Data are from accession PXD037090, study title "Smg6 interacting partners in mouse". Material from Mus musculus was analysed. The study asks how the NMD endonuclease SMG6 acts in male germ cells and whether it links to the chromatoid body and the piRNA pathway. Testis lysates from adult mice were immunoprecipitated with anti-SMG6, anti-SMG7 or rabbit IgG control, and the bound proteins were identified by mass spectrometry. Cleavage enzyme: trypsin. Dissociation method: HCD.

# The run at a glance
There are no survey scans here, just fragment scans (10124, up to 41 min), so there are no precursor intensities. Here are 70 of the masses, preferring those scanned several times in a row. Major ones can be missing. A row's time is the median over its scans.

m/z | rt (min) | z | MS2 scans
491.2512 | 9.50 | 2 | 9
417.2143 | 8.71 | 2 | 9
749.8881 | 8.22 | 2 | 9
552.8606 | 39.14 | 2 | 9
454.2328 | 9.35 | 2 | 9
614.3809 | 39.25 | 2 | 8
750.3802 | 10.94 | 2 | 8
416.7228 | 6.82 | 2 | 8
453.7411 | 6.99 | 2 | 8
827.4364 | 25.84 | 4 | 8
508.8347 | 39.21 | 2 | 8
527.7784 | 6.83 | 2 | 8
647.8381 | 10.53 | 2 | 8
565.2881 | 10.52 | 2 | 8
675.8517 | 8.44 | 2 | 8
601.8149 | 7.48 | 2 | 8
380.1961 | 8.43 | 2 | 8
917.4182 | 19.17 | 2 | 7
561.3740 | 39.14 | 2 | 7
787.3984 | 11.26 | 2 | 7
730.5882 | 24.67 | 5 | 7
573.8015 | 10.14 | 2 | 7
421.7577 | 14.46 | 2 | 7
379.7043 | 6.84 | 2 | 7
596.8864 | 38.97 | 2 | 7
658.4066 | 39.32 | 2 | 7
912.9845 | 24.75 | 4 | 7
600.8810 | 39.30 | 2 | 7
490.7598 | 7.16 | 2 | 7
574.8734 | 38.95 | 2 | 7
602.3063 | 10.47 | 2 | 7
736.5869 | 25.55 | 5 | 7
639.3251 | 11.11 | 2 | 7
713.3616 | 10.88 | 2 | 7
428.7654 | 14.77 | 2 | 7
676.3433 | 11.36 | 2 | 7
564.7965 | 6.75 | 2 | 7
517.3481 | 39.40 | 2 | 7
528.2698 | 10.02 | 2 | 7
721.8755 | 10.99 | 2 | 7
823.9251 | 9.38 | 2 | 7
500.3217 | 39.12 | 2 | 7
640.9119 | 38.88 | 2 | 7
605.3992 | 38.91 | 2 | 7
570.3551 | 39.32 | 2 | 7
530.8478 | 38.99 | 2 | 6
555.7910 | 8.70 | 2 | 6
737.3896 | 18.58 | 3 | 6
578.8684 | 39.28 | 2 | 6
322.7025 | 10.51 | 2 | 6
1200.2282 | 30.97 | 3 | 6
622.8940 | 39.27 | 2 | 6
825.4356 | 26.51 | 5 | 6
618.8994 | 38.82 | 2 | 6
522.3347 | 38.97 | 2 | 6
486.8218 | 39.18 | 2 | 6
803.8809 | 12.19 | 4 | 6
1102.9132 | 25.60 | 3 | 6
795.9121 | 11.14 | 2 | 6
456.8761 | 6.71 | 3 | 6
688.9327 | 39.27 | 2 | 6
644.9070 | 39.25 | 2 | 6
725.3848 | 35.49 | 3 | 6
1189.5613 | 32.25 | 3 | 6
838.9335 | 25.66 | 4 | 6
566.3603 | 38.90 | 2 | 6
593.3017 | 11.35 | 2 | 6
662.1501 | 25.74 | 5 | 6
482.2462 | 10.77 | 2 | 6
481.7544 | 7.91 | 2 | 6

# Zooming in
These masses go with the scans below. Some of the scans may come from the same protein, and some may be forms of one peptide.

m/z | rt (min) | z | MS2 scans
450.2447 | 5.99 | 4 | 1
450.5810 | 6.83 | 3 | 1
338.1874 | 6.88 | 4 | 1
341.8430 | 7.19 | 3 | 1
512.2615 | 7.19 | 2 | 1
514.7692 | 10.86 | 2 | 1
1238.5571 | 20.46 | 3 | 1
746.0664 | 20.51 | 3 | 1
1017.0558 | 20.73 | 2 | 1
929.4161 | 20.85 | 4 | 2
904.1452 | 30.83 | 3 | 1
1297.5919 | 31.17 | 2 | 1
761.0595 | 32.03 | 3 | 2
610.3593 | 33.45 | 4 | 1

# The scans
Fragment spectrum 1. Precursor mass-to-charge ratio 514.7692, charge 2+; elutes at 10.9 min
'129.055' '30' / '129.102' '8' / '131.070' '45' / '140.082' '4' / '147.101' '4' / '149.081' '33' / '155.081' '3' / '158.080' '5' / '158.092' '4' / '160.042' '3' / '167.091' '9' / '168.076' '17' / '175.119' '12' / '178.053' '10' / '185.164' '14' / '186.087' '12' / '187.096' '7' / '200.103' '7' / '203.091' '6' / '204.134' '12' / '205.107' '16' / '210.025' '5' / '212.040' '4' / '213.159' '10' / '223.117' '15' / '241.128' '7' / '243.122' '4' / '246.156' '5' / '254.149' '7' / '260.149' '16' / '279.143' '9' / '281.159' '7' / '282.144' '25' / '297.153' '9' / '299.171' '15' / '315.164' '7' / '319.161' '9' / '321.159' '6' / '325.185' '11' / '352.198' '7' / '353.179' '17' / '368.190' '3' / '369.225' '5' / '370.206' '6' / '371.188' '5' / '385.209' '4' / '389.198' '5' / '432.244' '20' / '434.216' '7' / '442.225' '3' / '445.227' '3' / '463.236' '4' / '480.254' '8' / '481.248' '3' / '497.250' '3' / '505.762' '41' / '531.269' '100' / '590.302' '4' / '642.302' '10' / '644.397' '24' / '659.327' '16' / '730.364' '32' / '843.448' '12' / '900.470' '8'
Fragment annotation: [(175.119, "y1"), (246.156, "y2"), (434.216, "y4"), (531.269, "y5"), (659.327, "y6"), (730.364, "y7"), (843.448, "y8"), (900.470, "y9"), (186.087, "b2"), (299.171, "b3"), (370.206, "b4"), (642.302, "y6-NH3"), (442.225, "y9-NH3++"), (168.076, "b2-H2O"), (281.159, "b3-H2O"), (282.144, "b3-NH3"), (352.198, "b4-H2O"), (353.179, "b4-NH3"), (480.254, "b5-H2O"), (158.092, "a2"), (505.762, "prec-H2O++"), (155.081, "internal PG"), (200.103, "internal AQ"), (297.153, "internal AQP")]
Call: QGLAQPGMAR
Match confidence: very strong, 99%

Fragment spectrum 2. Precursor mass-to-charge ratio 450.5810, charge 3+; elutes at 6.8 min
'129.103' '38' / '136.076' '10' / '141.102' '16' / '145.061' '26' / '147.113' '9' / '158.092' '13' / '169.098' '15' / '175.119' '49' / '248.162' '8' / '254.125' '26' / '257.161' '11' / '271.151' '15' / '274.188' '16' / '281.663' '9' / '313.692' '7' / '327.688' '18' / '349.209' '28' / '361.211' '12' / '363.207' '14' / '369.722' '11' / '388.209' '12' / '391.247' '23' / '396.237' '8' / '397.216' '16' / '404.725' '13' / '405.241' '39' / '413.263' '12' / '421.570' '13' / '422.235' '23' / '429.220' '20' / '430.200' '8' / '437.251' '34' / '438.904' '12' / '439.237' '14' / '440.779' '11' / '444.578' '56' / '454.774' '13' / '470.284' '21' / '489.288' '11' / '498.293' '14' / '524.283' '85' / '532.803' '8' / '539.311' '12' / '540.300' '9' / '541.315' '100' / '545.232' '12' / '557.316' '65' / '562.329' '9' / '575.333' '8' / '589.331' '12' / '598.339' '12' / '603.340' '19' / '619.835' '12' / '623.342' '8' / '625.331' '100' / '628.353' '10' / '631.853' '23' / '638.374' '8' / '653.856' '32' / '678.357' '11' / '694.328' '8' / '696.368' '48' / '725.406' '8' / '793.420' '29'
Fragment annotation: [(175.119, "y1"), (274.188, "y2"), (437.251, "y3"), (524.283, "y4"), (625.331, "y5"), (696.368, "y6"), (793.420, "y7"), (397.216, "y7++"), (539.311, "y9++"), (603.340, "y10++"), (631.853, "y11++"), (421.570, "y11+++"), (145.061, "b2"), (429.220, "b4"), (557.316, "b5"), (327.688, "b6++"), (725.406, "b7"), (363.207, "b7++"), (158.092, "y1-NH3"), (257.161, "y2-NH3"), (678.357, "y6-H2O"), (388.209, "y7-H2O++"), (623.342, "y11-NH3++"), (404.725, "b8-H2O++"), (444.578, "prec-H2O+++"), (141.102, "internal PA-CO"), (169.098, "internal PA"), (413.263, "internal QRK"), (470.284, "internal GQRK"), (136.076, "immonium Y")]
Call: SGQRKPATSYVR
Match confidence: very strong, 99%

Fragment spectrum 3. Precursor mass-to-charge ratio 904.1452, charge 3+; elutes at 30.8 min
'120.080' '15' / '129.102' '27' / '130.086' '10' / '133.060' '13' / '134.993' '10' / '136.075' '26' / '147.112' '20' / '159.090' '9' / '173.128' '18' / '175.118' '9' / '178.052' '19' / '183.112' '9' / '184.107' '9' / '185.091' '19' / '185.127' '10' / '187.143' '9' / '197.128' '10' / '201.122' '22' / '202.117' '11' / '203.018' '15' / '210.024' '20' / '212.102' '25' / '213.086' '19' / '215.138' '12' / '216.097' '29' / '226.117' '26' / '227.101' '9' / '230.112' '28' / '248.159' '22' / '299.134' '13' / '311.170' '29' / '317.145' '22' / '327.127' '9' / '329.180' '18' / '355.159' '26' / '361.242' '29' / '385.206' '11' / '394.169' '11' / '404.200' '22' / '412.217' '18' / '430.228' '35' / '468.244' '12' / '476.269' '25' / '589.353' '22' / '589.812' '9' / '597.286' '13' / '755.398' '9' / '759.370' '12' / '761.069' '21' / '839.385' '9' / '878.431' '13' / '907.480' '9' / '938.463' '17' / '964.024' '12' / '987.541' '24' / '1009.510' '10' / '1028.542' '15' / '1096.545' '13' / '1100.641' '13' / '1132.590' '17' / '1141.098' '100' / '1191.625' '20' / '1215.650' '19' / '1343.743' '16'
Fragment annotation: [(147.112, "y1"), (248.159, "y2"), (361.242, "y3"), (476.269, "y4"), (589.353, "y5"), (987.541, "y9"), (1215.650, "y11"), (1343.743, "y12"), (907.480, "y16++"), (964.024, "y17++"), (1028.542, "y18++"), (1141.098, "y20++"), (1191.625, "y21++"), (201.122, "b2"), (329.180, "b3"), (430.228, "b4"), (129.102, "y1-H2O"), (130.086, "y1-NH3"), (1132.590, "y20-NH3++"), (183.112, "b2-H2O"), (311.170, "b3-H2O"), (412.217, "b4-H2O"), (173.128, "a2"), (187.143, "internal LT-CO"), (197.128, "internal LT-H2O"), (202.117, "internal QT-CO"), (212.102, "internal QT-H2O"), (215.138, "internal LT"), (216.097, "internal SQ"), (226.117, "internal PQ"), (230.112, "internal QT"), (299.134, "internal SQT-H2O"), (317.145, "internal SQT"), (355.159, "internal PQE"), (468.244, "internal PQEL"), (597.286, "internal PQELE")]
Call: LSQTPQELENQVKDLGNQVLDLTK
Match confidence: very strong, 99%

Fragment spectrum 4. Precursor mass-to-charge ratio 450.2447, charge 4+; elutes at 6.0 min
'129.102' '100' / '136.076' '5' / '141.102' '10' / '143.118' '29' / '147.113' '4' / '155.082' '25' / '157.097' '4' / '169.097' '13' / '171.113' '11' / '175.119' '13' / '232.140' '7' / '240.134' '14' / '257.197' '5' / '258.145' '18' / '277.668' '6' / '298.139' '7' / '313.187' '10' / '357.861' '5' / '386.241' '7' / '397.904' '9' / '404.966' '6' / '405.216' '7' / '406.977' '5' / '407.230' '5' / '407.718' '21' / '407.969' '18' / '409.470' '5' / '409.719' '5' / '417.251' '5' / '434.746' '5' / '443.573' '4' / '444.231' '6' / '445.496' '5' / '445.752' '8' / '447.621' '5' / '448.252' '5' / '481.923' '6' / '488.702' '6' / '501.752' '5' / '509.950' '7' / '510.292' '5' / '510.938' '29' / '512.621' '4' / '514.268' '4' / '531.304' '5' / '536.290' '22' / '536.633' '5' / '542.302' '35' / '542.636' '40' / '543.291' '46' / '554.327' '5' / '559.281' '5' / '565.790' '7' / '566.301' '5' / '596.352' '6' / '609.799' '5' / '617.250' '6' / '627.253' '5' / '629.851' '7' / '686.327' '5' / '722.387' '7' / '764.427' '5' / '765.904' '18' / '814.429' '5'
Fragment annotation: [(175.119, "y1"), (232.140, "y2"), (501.752, "y9++"), (629.851, "y11++"), (722.387, "y13++"), (481.923, "y13+++"), (765.904, "y14++"), (510.938, "y14+++"), (814.429, "y15++"), (543.291, "y15+++"), (407.718, "y15++++"), (171.113, "b2"), (143.118, "a2"), (407.969, "y15++++ 13C")]
Call: AVPSGQKKDRPVSSEGR
Match confidence: very strong, 99%

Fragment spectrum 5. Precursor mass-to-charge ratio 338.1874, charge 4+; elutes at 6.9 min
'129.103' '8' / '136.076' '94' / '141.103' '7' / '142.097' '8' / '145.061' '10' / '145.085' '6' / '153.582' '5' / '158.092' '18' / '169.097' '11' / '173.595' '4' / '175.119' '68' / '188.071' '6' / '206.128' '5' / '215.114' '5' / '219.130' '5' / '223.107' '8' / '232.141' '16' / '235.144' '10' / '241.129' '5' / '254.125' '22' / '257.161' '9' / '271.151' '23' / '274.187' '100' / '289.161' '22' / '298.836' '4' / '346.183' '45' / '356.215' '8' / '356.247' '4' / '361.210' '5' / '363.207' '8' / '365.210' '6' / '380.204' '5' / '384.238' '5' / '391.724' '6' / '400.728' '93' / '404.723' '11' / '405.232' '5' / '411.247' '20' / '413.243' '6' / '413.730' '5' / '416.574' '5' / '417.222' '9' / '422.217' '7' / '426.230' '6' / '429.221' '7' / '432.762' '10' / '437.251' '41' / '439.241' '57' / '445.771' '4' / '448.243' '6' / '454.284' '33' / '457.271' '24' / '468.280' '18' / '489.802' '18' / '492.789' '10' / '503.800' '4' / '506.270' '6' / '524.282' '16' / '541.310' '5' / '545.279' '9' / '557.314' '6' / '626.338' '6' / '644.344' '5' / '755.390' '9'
Same neutral mass as scan 2, in a different charge state and at about the same time. The peaks in common include that scan's b2, b4, b5, b7++, y1, y2, y3 and y4.
Fragment annotation: [(175.119, "y1"), (274.187, "y2"), (437.251, "y3"), (219.130, "y3++"), (524.282, "y4"), (145.061, "b2"), (429.221, "b4"), (215.114, "b4++"), (557.314, "b5"), (363.207, "b7++"), (413.730, "b8++"), (158.092, "y1-NH3"), (257.161, "y2-NH3"), (506.270, "y4-H2O"), (404.723, "b8-H2O++"), (448.243, "b9-H2O++"), (141.103, "internal PA-CO"), (169.097, "internal PA"), (136.076, "immonium Y")]
Call: SGQRKPATSYVR
Match confidence: very strong, 99%

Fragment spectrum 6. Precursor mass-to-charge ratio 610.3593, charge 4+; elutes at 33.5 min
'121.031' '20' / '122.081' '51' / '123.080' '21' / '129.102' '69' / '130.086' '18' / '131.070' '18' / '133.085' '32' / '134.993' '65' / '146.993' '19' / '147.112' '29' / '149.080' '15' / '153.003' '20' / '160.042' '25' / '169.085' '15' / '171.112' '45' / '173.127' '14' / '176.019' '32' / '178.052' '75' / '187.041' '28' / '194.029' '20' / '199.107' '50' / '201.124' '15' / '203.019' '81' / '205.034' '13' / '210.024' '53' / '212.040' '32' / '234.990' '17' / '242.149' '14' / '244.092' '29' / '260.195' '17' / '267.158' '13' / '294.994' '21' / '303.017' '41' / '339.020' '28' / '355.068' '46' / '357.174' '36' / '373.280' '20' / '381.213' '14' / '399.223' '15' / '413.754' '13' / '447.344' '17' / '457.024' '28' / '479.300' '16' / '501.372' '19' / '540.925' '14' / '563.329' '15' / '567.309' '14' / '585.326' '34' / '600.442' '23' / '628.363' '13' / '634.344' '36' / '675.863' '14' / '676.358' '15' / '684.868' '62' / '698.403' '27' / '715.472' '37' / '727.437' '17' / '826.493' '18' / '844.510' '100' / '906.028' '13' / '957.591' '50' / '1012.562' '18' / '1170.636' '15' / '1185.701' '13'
Fragment annotation: [(147.112, "y1"), (260.195, "y2"), (373.280, "y3"), (501.372, "y4"), (600.442, "y5"), (715.472, "y6"), (844.510, "y7"), (957.591, "y8"), (479.300, "y8++"), (1185.701, "y10"), (906.028, "y16++"), (199.107, "b2"), (399.223, "b4"), (628.363, "b6"), (1012.562, "b10"), (563.329, "b11++"), (684.868, "b13++"), (129.102, "y1-H2O"), (130.086, "y1-NH3"), (826.493, "y7-H2O"), (413.754, "y7-H2O++"), (381.213, "b4-H2O"), (675.863, "b13-H2O++"), (676.358, "b13-NH3++"), (171.112, "a2"), (357.174, "internal LQD")]
Call: TPSLTKPTSVLQDLIEDVKILK
Match confidence: very strong, 99%

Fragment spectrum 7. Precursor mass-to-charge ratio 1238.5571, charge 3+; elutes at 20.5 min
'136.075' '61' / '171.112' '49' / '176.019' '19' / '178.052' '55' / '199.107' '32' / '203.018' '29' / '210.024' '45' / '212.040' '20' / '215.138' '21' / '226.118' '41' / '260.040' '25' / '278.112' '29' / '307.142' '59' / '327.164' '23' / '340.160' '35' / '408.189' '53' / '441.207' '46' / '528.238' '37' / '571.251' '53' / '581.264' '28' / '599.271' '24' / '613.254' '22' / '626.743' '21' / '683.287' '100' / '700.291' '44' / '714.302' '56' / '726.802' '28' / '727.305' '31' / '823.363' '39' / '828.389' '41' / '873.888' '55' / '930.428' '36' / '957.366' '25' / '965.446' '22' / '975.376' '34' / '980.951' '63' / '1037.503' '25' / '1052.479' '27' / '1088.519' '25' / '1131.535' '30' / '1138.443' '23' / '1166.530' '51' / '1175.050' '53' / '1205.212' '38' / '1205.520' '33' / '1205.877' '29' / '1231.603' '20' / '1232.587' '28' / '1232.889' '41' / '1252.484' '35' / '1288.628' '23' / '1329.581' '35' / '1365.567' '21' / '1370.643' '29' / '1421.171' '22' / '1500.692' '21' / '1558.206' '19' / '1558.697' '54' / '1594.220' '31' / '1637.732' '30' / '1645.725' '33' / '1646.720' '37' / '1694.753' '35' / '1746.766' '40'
Fragment annotation: [(307.142, "y2"), (408.189, "y3"), (571.251, "y4"), (700.291, "y5"), (828.389, "y6"), (965.446, "y7"), (1052.479, "y8"), (1166.530, "y9"), (1329.581, "y10"), (1558.697, "y12"), (1645.725, "y13"), (823.363, "y13++"), (1746.766, "y14"), (873.888, "y14++"), (930.428, "y15++"), (980.951, "y16++"), (1037.503, "y17++"), (1131.535, "y19++"), (1175.050, "y20++"), (1231.603, "y21++"), (1500.692, "y25++"), (1558.206, "y26++"), (199.107, "b2"), (327.164, "b3"), (441.207, "b4"), (528.238, "b5"), (599.271, "b6"), (714.302, "b7"), (975.376, "b9"), (1138.443, "b10"), (1252.484, "b11"), (1365.567, "b12"), (581.264, "b6-H2O"), (957.366, "b9-H2O"), (171.112, "a2"), (1232.889, "prec-NH3+++"), (215.138, "internal TL"), (226.118, "internal PQ"), (278.112, "internal YN"), (340.160, "internal PQN"), (613.254, "internal PQNSAD"), (136.075, "immonium Y"), (1646.720, "y13 13C")]
Call: TPQNSADC[+57.0215]TYNLSSTLTLTSTQYNSHKEYTC[+57.0215]K
Match confidence: very strong, 99%

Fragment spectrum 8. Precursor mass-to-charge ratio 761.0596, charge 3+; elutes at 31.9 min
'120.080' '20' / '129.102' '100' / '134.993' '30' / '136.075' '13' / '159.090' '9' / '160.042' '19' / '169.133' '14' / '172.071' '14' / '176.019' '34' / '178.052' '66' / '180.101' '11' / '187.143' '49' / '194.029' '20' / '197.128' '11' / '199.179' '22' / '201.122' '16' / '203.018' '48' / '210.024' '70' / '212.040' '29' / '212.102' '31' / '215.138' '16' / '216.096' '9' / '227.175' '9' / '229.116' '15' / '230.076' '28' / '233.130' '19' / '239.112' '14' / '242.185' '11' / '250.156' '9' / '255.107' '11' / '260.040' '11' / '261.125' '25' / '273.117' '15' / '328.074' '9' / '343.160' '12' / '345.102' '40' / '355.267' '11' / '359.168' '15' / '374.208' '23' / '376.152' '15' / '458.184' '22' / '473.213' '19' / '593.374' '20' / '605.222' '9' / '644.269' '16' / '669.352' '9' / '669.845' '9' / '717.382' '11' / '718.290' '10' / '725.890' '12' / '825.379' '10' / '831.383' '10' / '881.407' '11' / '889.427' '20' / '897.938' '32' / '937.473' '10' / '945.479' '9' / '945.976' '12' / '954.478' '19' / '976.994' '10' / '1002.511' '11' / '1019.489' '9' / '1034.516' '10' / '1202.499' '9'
Fragment annotation: none
Call: not identified

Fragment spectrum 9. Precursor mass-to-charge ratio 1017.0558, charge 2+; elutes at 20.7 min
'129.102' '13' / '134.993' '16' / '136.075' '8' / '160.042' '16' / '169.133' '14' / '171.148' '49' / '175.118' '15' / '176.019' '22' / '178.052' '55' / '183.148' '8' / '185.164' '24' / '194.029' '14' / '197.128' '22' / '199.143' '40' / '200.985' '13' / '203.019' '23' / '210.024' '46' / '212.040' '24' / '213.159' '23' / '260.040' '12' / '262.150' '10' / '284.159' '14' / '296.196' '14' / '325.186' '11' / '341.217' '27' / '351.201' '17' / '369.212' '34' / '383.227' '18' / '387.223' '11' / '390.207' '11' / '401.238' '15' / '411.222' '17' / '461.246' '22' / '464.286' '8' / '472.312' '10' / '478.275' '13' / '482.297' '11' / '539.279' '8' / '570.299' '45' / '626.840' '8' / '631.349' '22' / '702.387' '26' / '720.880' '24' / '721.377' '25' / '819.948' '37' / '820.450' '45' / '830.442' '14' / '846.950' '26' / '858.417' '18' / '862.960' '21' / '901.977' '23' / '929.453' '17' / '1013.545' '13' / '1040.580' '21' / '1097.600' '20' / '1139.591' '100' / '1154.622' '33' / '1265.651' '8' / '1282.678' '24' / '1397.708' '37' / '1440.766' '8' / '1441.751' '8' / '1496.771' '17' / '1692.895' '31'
Fragment annotation: [(175.118, "y1"), (262.150, "y2"), (390.207, "y3"), (461.246, "y4"), (631.349, "y6"), (702.387, "y7"), (830.442, "y8"), (1040.580, "y10"), (1097.600, "y11"), (1154.622, "y12"), (1282.678, "y13"), (1397.708, "y14"), (1496.771, "y15"), (1692.895, "y17"), (846.950, "y17++"), (213.159, "b2"), (341.217, "b3"), (1265.651, "y13-NH3"), (901.977, "y18-H2O++"), (185.164, "a2"), (296.196, "internal PVV"), (325.186, "internal VQP"), (411.222, "internal PVVD"), (539.279, "internal PVVDQ")]
Call: LVQPVVDQGGPLQAGLAQSR
Match confidence: very strong, 99%

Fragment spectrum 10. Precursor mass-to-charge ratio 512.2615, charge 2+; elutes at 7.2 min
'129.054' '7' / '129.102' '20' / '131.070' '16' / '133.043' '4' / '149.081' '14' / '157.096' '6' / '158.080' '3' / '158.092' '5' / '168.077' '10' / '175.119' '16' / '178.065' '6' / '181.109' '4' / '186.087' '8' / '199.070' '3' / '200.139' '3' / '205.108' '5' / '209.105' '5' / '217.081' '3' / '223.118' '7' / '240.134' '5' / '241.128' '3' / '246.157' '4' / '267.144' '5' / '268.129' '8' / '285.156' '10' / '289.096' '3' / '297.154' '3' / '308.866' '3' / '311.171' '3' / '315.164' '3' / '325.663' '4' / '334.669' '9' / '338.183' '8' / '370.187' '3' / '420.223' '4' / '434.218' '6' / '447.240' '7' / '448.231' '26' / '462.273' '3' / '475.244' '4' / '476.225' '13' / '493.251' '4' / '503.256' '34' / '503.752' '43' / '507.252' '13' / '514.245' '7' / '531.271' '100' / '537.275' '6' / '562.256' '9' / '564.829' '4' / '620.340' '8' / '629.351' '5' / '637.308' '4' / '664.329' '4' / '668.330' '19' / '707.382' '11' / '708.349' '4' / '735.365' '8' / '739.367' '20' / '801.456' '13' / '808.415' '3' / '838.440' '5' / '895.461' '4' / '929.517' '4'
Fragment annotation: [(175.119, "y1"), (246.157, "y2"), (434.218, "y4"), (531.271, "y5"), (668.330, "y6"), (334.669, "y6++"), (739.367, "y7"), (370.187, "y7++"), (838.440, "y8"), (895.461, "y9"), (448.231, "y9++"), (186.087, "b2"), (285.156, "b3"), (493.251, "b5"), (514.245, "y5-NH3"), (168.077, "b2-H2O"), (267.144, "b3-H2O"), (268.129, "b3-NH3"), (338.183, "b4-H2O"), (475.244, "b5-H2O"), (476.225, "b5-NH3"), (315.164, "b7-H2O++"), (158.092, "a2"), (503.256, "prec-H2O++"), (503.752, "prec-NH3++"), (129.102, "internal GV-CO"), (157.096, "internal GV"), (181.109, "internal AH-CO"), (209.105, "internal AH")]
Call: QGVAHPGMAR
Match confidence: very strong, 99%

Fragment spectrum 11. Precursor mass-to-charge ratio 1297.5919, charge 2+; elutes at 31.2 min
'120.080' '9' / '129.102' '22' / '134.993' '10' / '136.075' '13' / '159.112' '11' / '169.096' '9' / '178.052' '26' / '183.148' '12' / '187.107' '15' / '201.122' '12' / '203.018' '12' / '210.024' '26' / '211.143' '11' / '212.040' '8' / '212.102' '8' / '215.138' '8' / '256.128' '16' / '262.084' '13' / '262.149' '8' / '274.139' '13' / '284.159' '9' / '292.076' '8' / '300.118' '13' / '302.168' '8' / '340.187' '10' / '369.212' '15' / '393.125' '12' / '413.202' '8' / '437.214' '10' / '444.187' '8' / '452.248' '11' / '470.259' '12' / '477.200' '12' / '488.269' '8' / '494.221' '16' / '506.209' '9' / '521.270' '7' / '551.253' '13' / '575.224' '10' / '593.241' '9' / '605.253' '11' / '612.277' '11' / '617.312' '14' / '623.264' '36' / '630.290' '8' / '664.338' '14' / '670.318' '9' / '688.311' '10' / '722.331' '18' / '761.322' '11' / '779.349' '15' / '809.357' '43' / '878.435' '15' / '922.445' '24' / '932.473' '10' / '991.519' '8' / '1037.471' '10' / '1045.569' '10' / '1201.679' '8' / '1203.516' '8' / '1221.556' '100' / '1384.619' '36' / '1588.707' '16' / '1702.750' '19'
Fragment annotation: [(494.221, "y3"), (623.264, "y4"), (722.331, "y5"), (809.357, "y6"), (922.445, "y7"), (1037.471, "y8"), (1221.556, "y10"), (1384.619, "y11"), (1588.707, "y13"), (1702.750, "y14"), (187.107, "b2"), (274.139, "b3"), (488.269, "b5"), (129.102, "y1-H2O"), (477.200, "y3-NH3"), (605.253, "y4-H2O"), (169.096, "b2-H2O"), (256.128, "b3-H2O"), (369.212, "b4-H2O"), (470.259, "b5-H2O"), (630.290, "b6-H2O"), (761.322, "b7-H2O"), (159.112, "a2"), (201.122, "internal SL"), (215.138, "internal LT"), (262.084, "internal TC[+57.0215]"), (284.159, "internal SLT-H2O"), (292.076, "internal C[+57.0215]M"), (300.118, "internal PSD"), (302.168, "internal SLT"), (393.125, "internal TC[+57.0215]M"), (413.202, "internal PSDI"), (506.209, "internal LTC[+57.0215]M"), (120.080, "immonium F"), (136.075, "immonium Y")]
Call: SVSLTC[+57.0215]MINGFYPSDISVEW[+31.9898]EK
Match confidence: strong, 90%

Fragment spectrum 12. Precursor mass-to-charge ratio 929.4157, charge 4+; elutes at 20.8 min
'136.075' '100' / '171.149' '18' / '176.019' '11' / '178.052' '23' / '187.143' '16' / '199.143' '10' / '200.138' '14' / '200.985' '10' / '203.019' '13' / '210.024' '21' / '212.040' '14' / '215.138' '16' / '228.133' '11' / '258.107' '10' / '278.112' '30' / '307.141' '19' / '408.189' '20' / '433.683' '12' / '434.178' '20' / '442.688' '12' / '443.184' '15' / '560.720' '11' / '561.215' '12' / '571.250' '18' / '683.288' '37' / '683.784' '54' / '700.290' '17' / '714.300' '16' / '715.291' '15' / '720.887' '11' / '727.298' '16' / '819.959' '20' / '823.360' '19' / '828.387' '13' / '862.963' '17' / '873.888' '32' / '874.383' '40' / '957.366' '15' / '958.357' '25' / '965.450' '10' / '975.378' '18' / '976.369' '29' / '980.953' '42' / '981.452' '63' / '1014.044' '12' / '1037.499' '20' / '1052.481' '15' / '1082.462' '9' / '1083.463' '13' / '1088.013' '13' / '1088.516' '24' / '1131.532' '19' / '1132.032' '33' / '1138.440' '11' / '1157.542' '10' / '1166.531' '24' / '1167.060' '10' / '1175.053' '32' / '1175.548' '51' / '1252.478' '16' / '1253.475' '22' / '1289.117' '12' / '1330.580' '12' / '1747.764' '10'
Relative to scan 7, this peptide measures about 0.98 Da heavier. Shared peaks include scan 7's y8, y9, y13++, y14++, y16++, y17++, y19++ and y20++. Moved by the same mass: scan 7's b11 to 1253.475.
Fragment annotation: [(307.141, "y2"), (408.189, "y3"), (571.250, "y4"), (700.290, "y5"), (828.387, "y6"), (965.450, "y7"), (1052.481, "y8"), (1166.531, "y9"), (823.360, "y13++"), (873.888, "y14++"), (980.953, "y16++"), (1037.499, "y17++"), (1088.013, "y18++"), (1131.532, "y19++"), (1175.053, "y20++"), (1289.117, "y22++"), (714.300, "b7"), (975.378, "b9"), (1138.440, "b10"), (1253.475, "b11"), (957.366, "b9-H2O"), (958.357, "b9-NH3"), (136.075, "immonium Y"), (874.383, "y14++ 13C"), (981.452, "y16++ 13C"), (1088.516, "y18++ 13C"), (1132.032, "y19++ 13C"), (1175.548, "y20++ 13C")]
Call: TPQNSADC[+57.0215]TYN[+0.9840]LSSTLTLTSTQYNSHKEYTC[+57.0215]K
Match confidence: moderate, 70%
Competing matches: TPQNSADC[+57.0215]TYNLSSTLTLTSTQYNSHKEYTC[+57.0215]K at M+1, very weak, 15%

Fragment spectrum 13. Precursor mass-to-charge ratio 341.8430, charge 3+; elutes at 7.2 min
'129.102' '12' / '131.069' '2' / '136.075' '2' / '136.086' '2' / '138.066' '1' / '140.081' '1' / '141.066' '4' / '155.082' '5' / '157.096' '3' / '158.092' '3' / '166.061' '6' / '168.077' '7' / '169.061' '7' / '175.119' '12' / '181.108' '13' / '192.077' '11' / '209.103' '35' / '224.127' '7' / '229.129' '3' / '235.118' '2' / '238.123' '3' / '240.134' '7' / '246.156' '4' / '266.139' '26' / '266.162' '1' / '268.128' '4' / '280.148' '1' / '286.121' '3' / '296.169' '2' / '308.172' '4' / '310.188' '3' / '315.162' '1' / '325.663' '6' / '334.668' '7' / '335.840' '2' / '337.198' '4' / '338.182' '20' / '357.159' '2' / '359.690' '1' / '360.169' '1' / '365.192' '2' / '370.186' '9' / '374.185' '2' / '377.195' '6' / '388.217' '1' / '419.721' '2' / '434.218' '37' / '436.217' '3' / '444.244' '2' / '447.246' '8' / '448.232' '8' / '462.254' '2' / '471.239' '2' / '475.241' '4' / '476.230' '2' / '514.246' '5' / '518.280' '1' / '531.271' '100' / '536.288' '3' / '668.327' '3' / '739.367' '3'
Same neutral mass as scan 10, in a different charge state and at about the same time. Shared peaks include that scan's y2, y4, y5, y6, y6++, y7, y7++ and y9++.
Fragment annotation: [(175.119, "y1"), (246.156, "y2"), (377.195, "y3"), (434.218, "y4"), (531.271, "y5"), (266.139, "y5++"), (668.327, "y6"), (334.668, "y6++"), (739.367, "y7"), (370.186, "y7++"), (419.721, "y8++"), (280.148, "y8+++"), (448.232, "y9++"), (229.129, "y2-NH3"), (360.169, "y3-NH3"), (514.246, "y5-NH3"), (168.077, "b2-H2O"), (169.061, "b2-NH3"), (268.128, "b3-NH3"), (338.182, "b4-H2O"), (475.241, "b5-H2O"), (476.230, "b5-NH3"), (238.123, "b5-H2O++"), (315.162, "b7-H2O++"), (158.092, "a2"), (335.840, "prec-H2O+++"), (129.102, "internal GV-CO"), (155.082, "internal PG"), (157.096, "internal GV"), (181.108, "internal AH-CO"), (209.103, "internal AH"), (235.118, "internal HP"), (286.121, "internal PGM"), (308.172, "internal VAH"), (357.159, "internal PGMA"), (365.192, "internal GVAH")]
Call: QGVAHPGMAR
Match confidence: very strong, 99%

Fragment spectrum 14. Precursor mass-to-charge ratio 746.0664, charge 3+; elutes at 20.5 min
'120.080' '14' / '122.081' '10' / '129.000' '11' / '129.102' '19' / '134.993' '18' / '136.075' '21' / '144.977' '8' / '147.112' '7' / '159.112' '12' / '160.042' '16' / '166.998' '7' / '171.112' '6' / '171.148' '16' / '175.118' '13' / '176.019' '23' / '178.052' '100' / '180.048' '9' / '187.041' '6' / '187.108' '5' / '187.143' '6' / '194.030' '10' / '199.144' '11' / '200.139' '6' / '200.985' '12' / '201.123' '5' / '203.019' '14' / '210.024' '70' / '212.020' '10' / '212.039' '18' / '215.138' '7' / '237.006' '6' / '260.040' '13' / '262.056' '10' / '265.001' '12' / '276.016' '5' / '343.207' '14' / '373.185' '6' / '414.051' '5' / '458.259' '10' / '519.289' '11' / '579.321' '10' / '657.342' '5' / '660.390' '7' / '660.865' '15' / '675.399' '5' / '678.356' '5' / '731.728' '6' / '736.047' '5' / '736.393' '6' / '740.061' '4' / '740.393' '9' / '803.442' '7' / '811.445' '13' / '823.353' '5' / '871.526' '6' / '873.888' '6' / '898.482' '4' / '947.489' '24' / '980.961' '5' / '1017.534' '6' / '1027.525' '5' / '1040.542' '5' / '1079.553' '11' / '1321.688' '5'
Fragment annotation: [(175.118, "y1"), (458.259, "y7++"), (579.321, "y9++"), (947.489, "y15++"), (187.108, "b2"), (343.207, "b3"), (803.442, "b7"), (1079.553, "b9"), (1321.688, "b11"), (373.185, "y3-NH3"), (657.342, "y5-NH3"), (898.482, "y7-NH3"), (1027.525, "y8-NH3"), (159.112, "a2"), (740.061, "prec-H2O+++"), (740.393, "prec-NH3+++"), (120.080, "immonium F"), (136.075, "immonium Y")]
Call: SVRPYTVFELEQIRQQSR
Match confidence: strong, 90%

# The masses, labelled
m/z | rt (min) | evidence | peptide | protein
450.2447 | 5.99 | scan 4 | AVPSGQKKDRPVSSEGR | Qrich2
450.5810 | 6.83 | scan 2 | SGQRKPATSYVR | Rpl28
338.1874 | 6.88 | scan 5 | SGQRKPATSYVR | Rpl28
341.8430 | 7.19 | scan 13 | QGVAHPGMAR | Qrich2
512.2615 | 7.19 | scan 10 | QGVAHPGMAR | Qrich2
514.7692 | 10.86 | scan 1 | QGLAQPGMAR | Qrich2
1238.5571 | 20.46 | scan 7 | TPQNSADC[+57.0215]TYNLSSTLTLTSTQYNSHKEYTC[+57.0215]K | -
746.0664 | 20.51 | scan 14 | SVRPYTVFELEQIRQQSR | Qrich2
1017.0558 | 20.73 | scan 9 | LVQPVVDQGGPLQAGLAQSR | Qrich2
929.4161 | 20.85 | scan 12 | TPQNSADC[+57.0215]TYN[+0.9840]LSSTLTLTSTQYNSHKEYTC[+57.0215]K (uncertain) | -
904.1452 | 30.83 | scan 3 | LSQTPQELENQVKDLGNQVLDLTK | Qrich2
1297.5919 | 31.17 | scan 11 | SVSLTC[+57.0215]MINGFYPSDISVEW[+31.9898]EK | -
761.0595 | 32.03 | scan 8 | unknown | -
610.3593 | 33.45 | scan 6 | TPSLTKPTSVLQDLIEDVKILK | Qrich2

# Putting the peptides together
- Scans 1, 3, 4, 6, 9, 10, 13 and 14: 7 peptides of Glutamine rich 2 (Qrich2, A0A140LIY9). These scans cover residues 89-112, 185-206, 1160-1179, 1270-1289, 2045-2062 and 2271-2287 of its 2337 residues.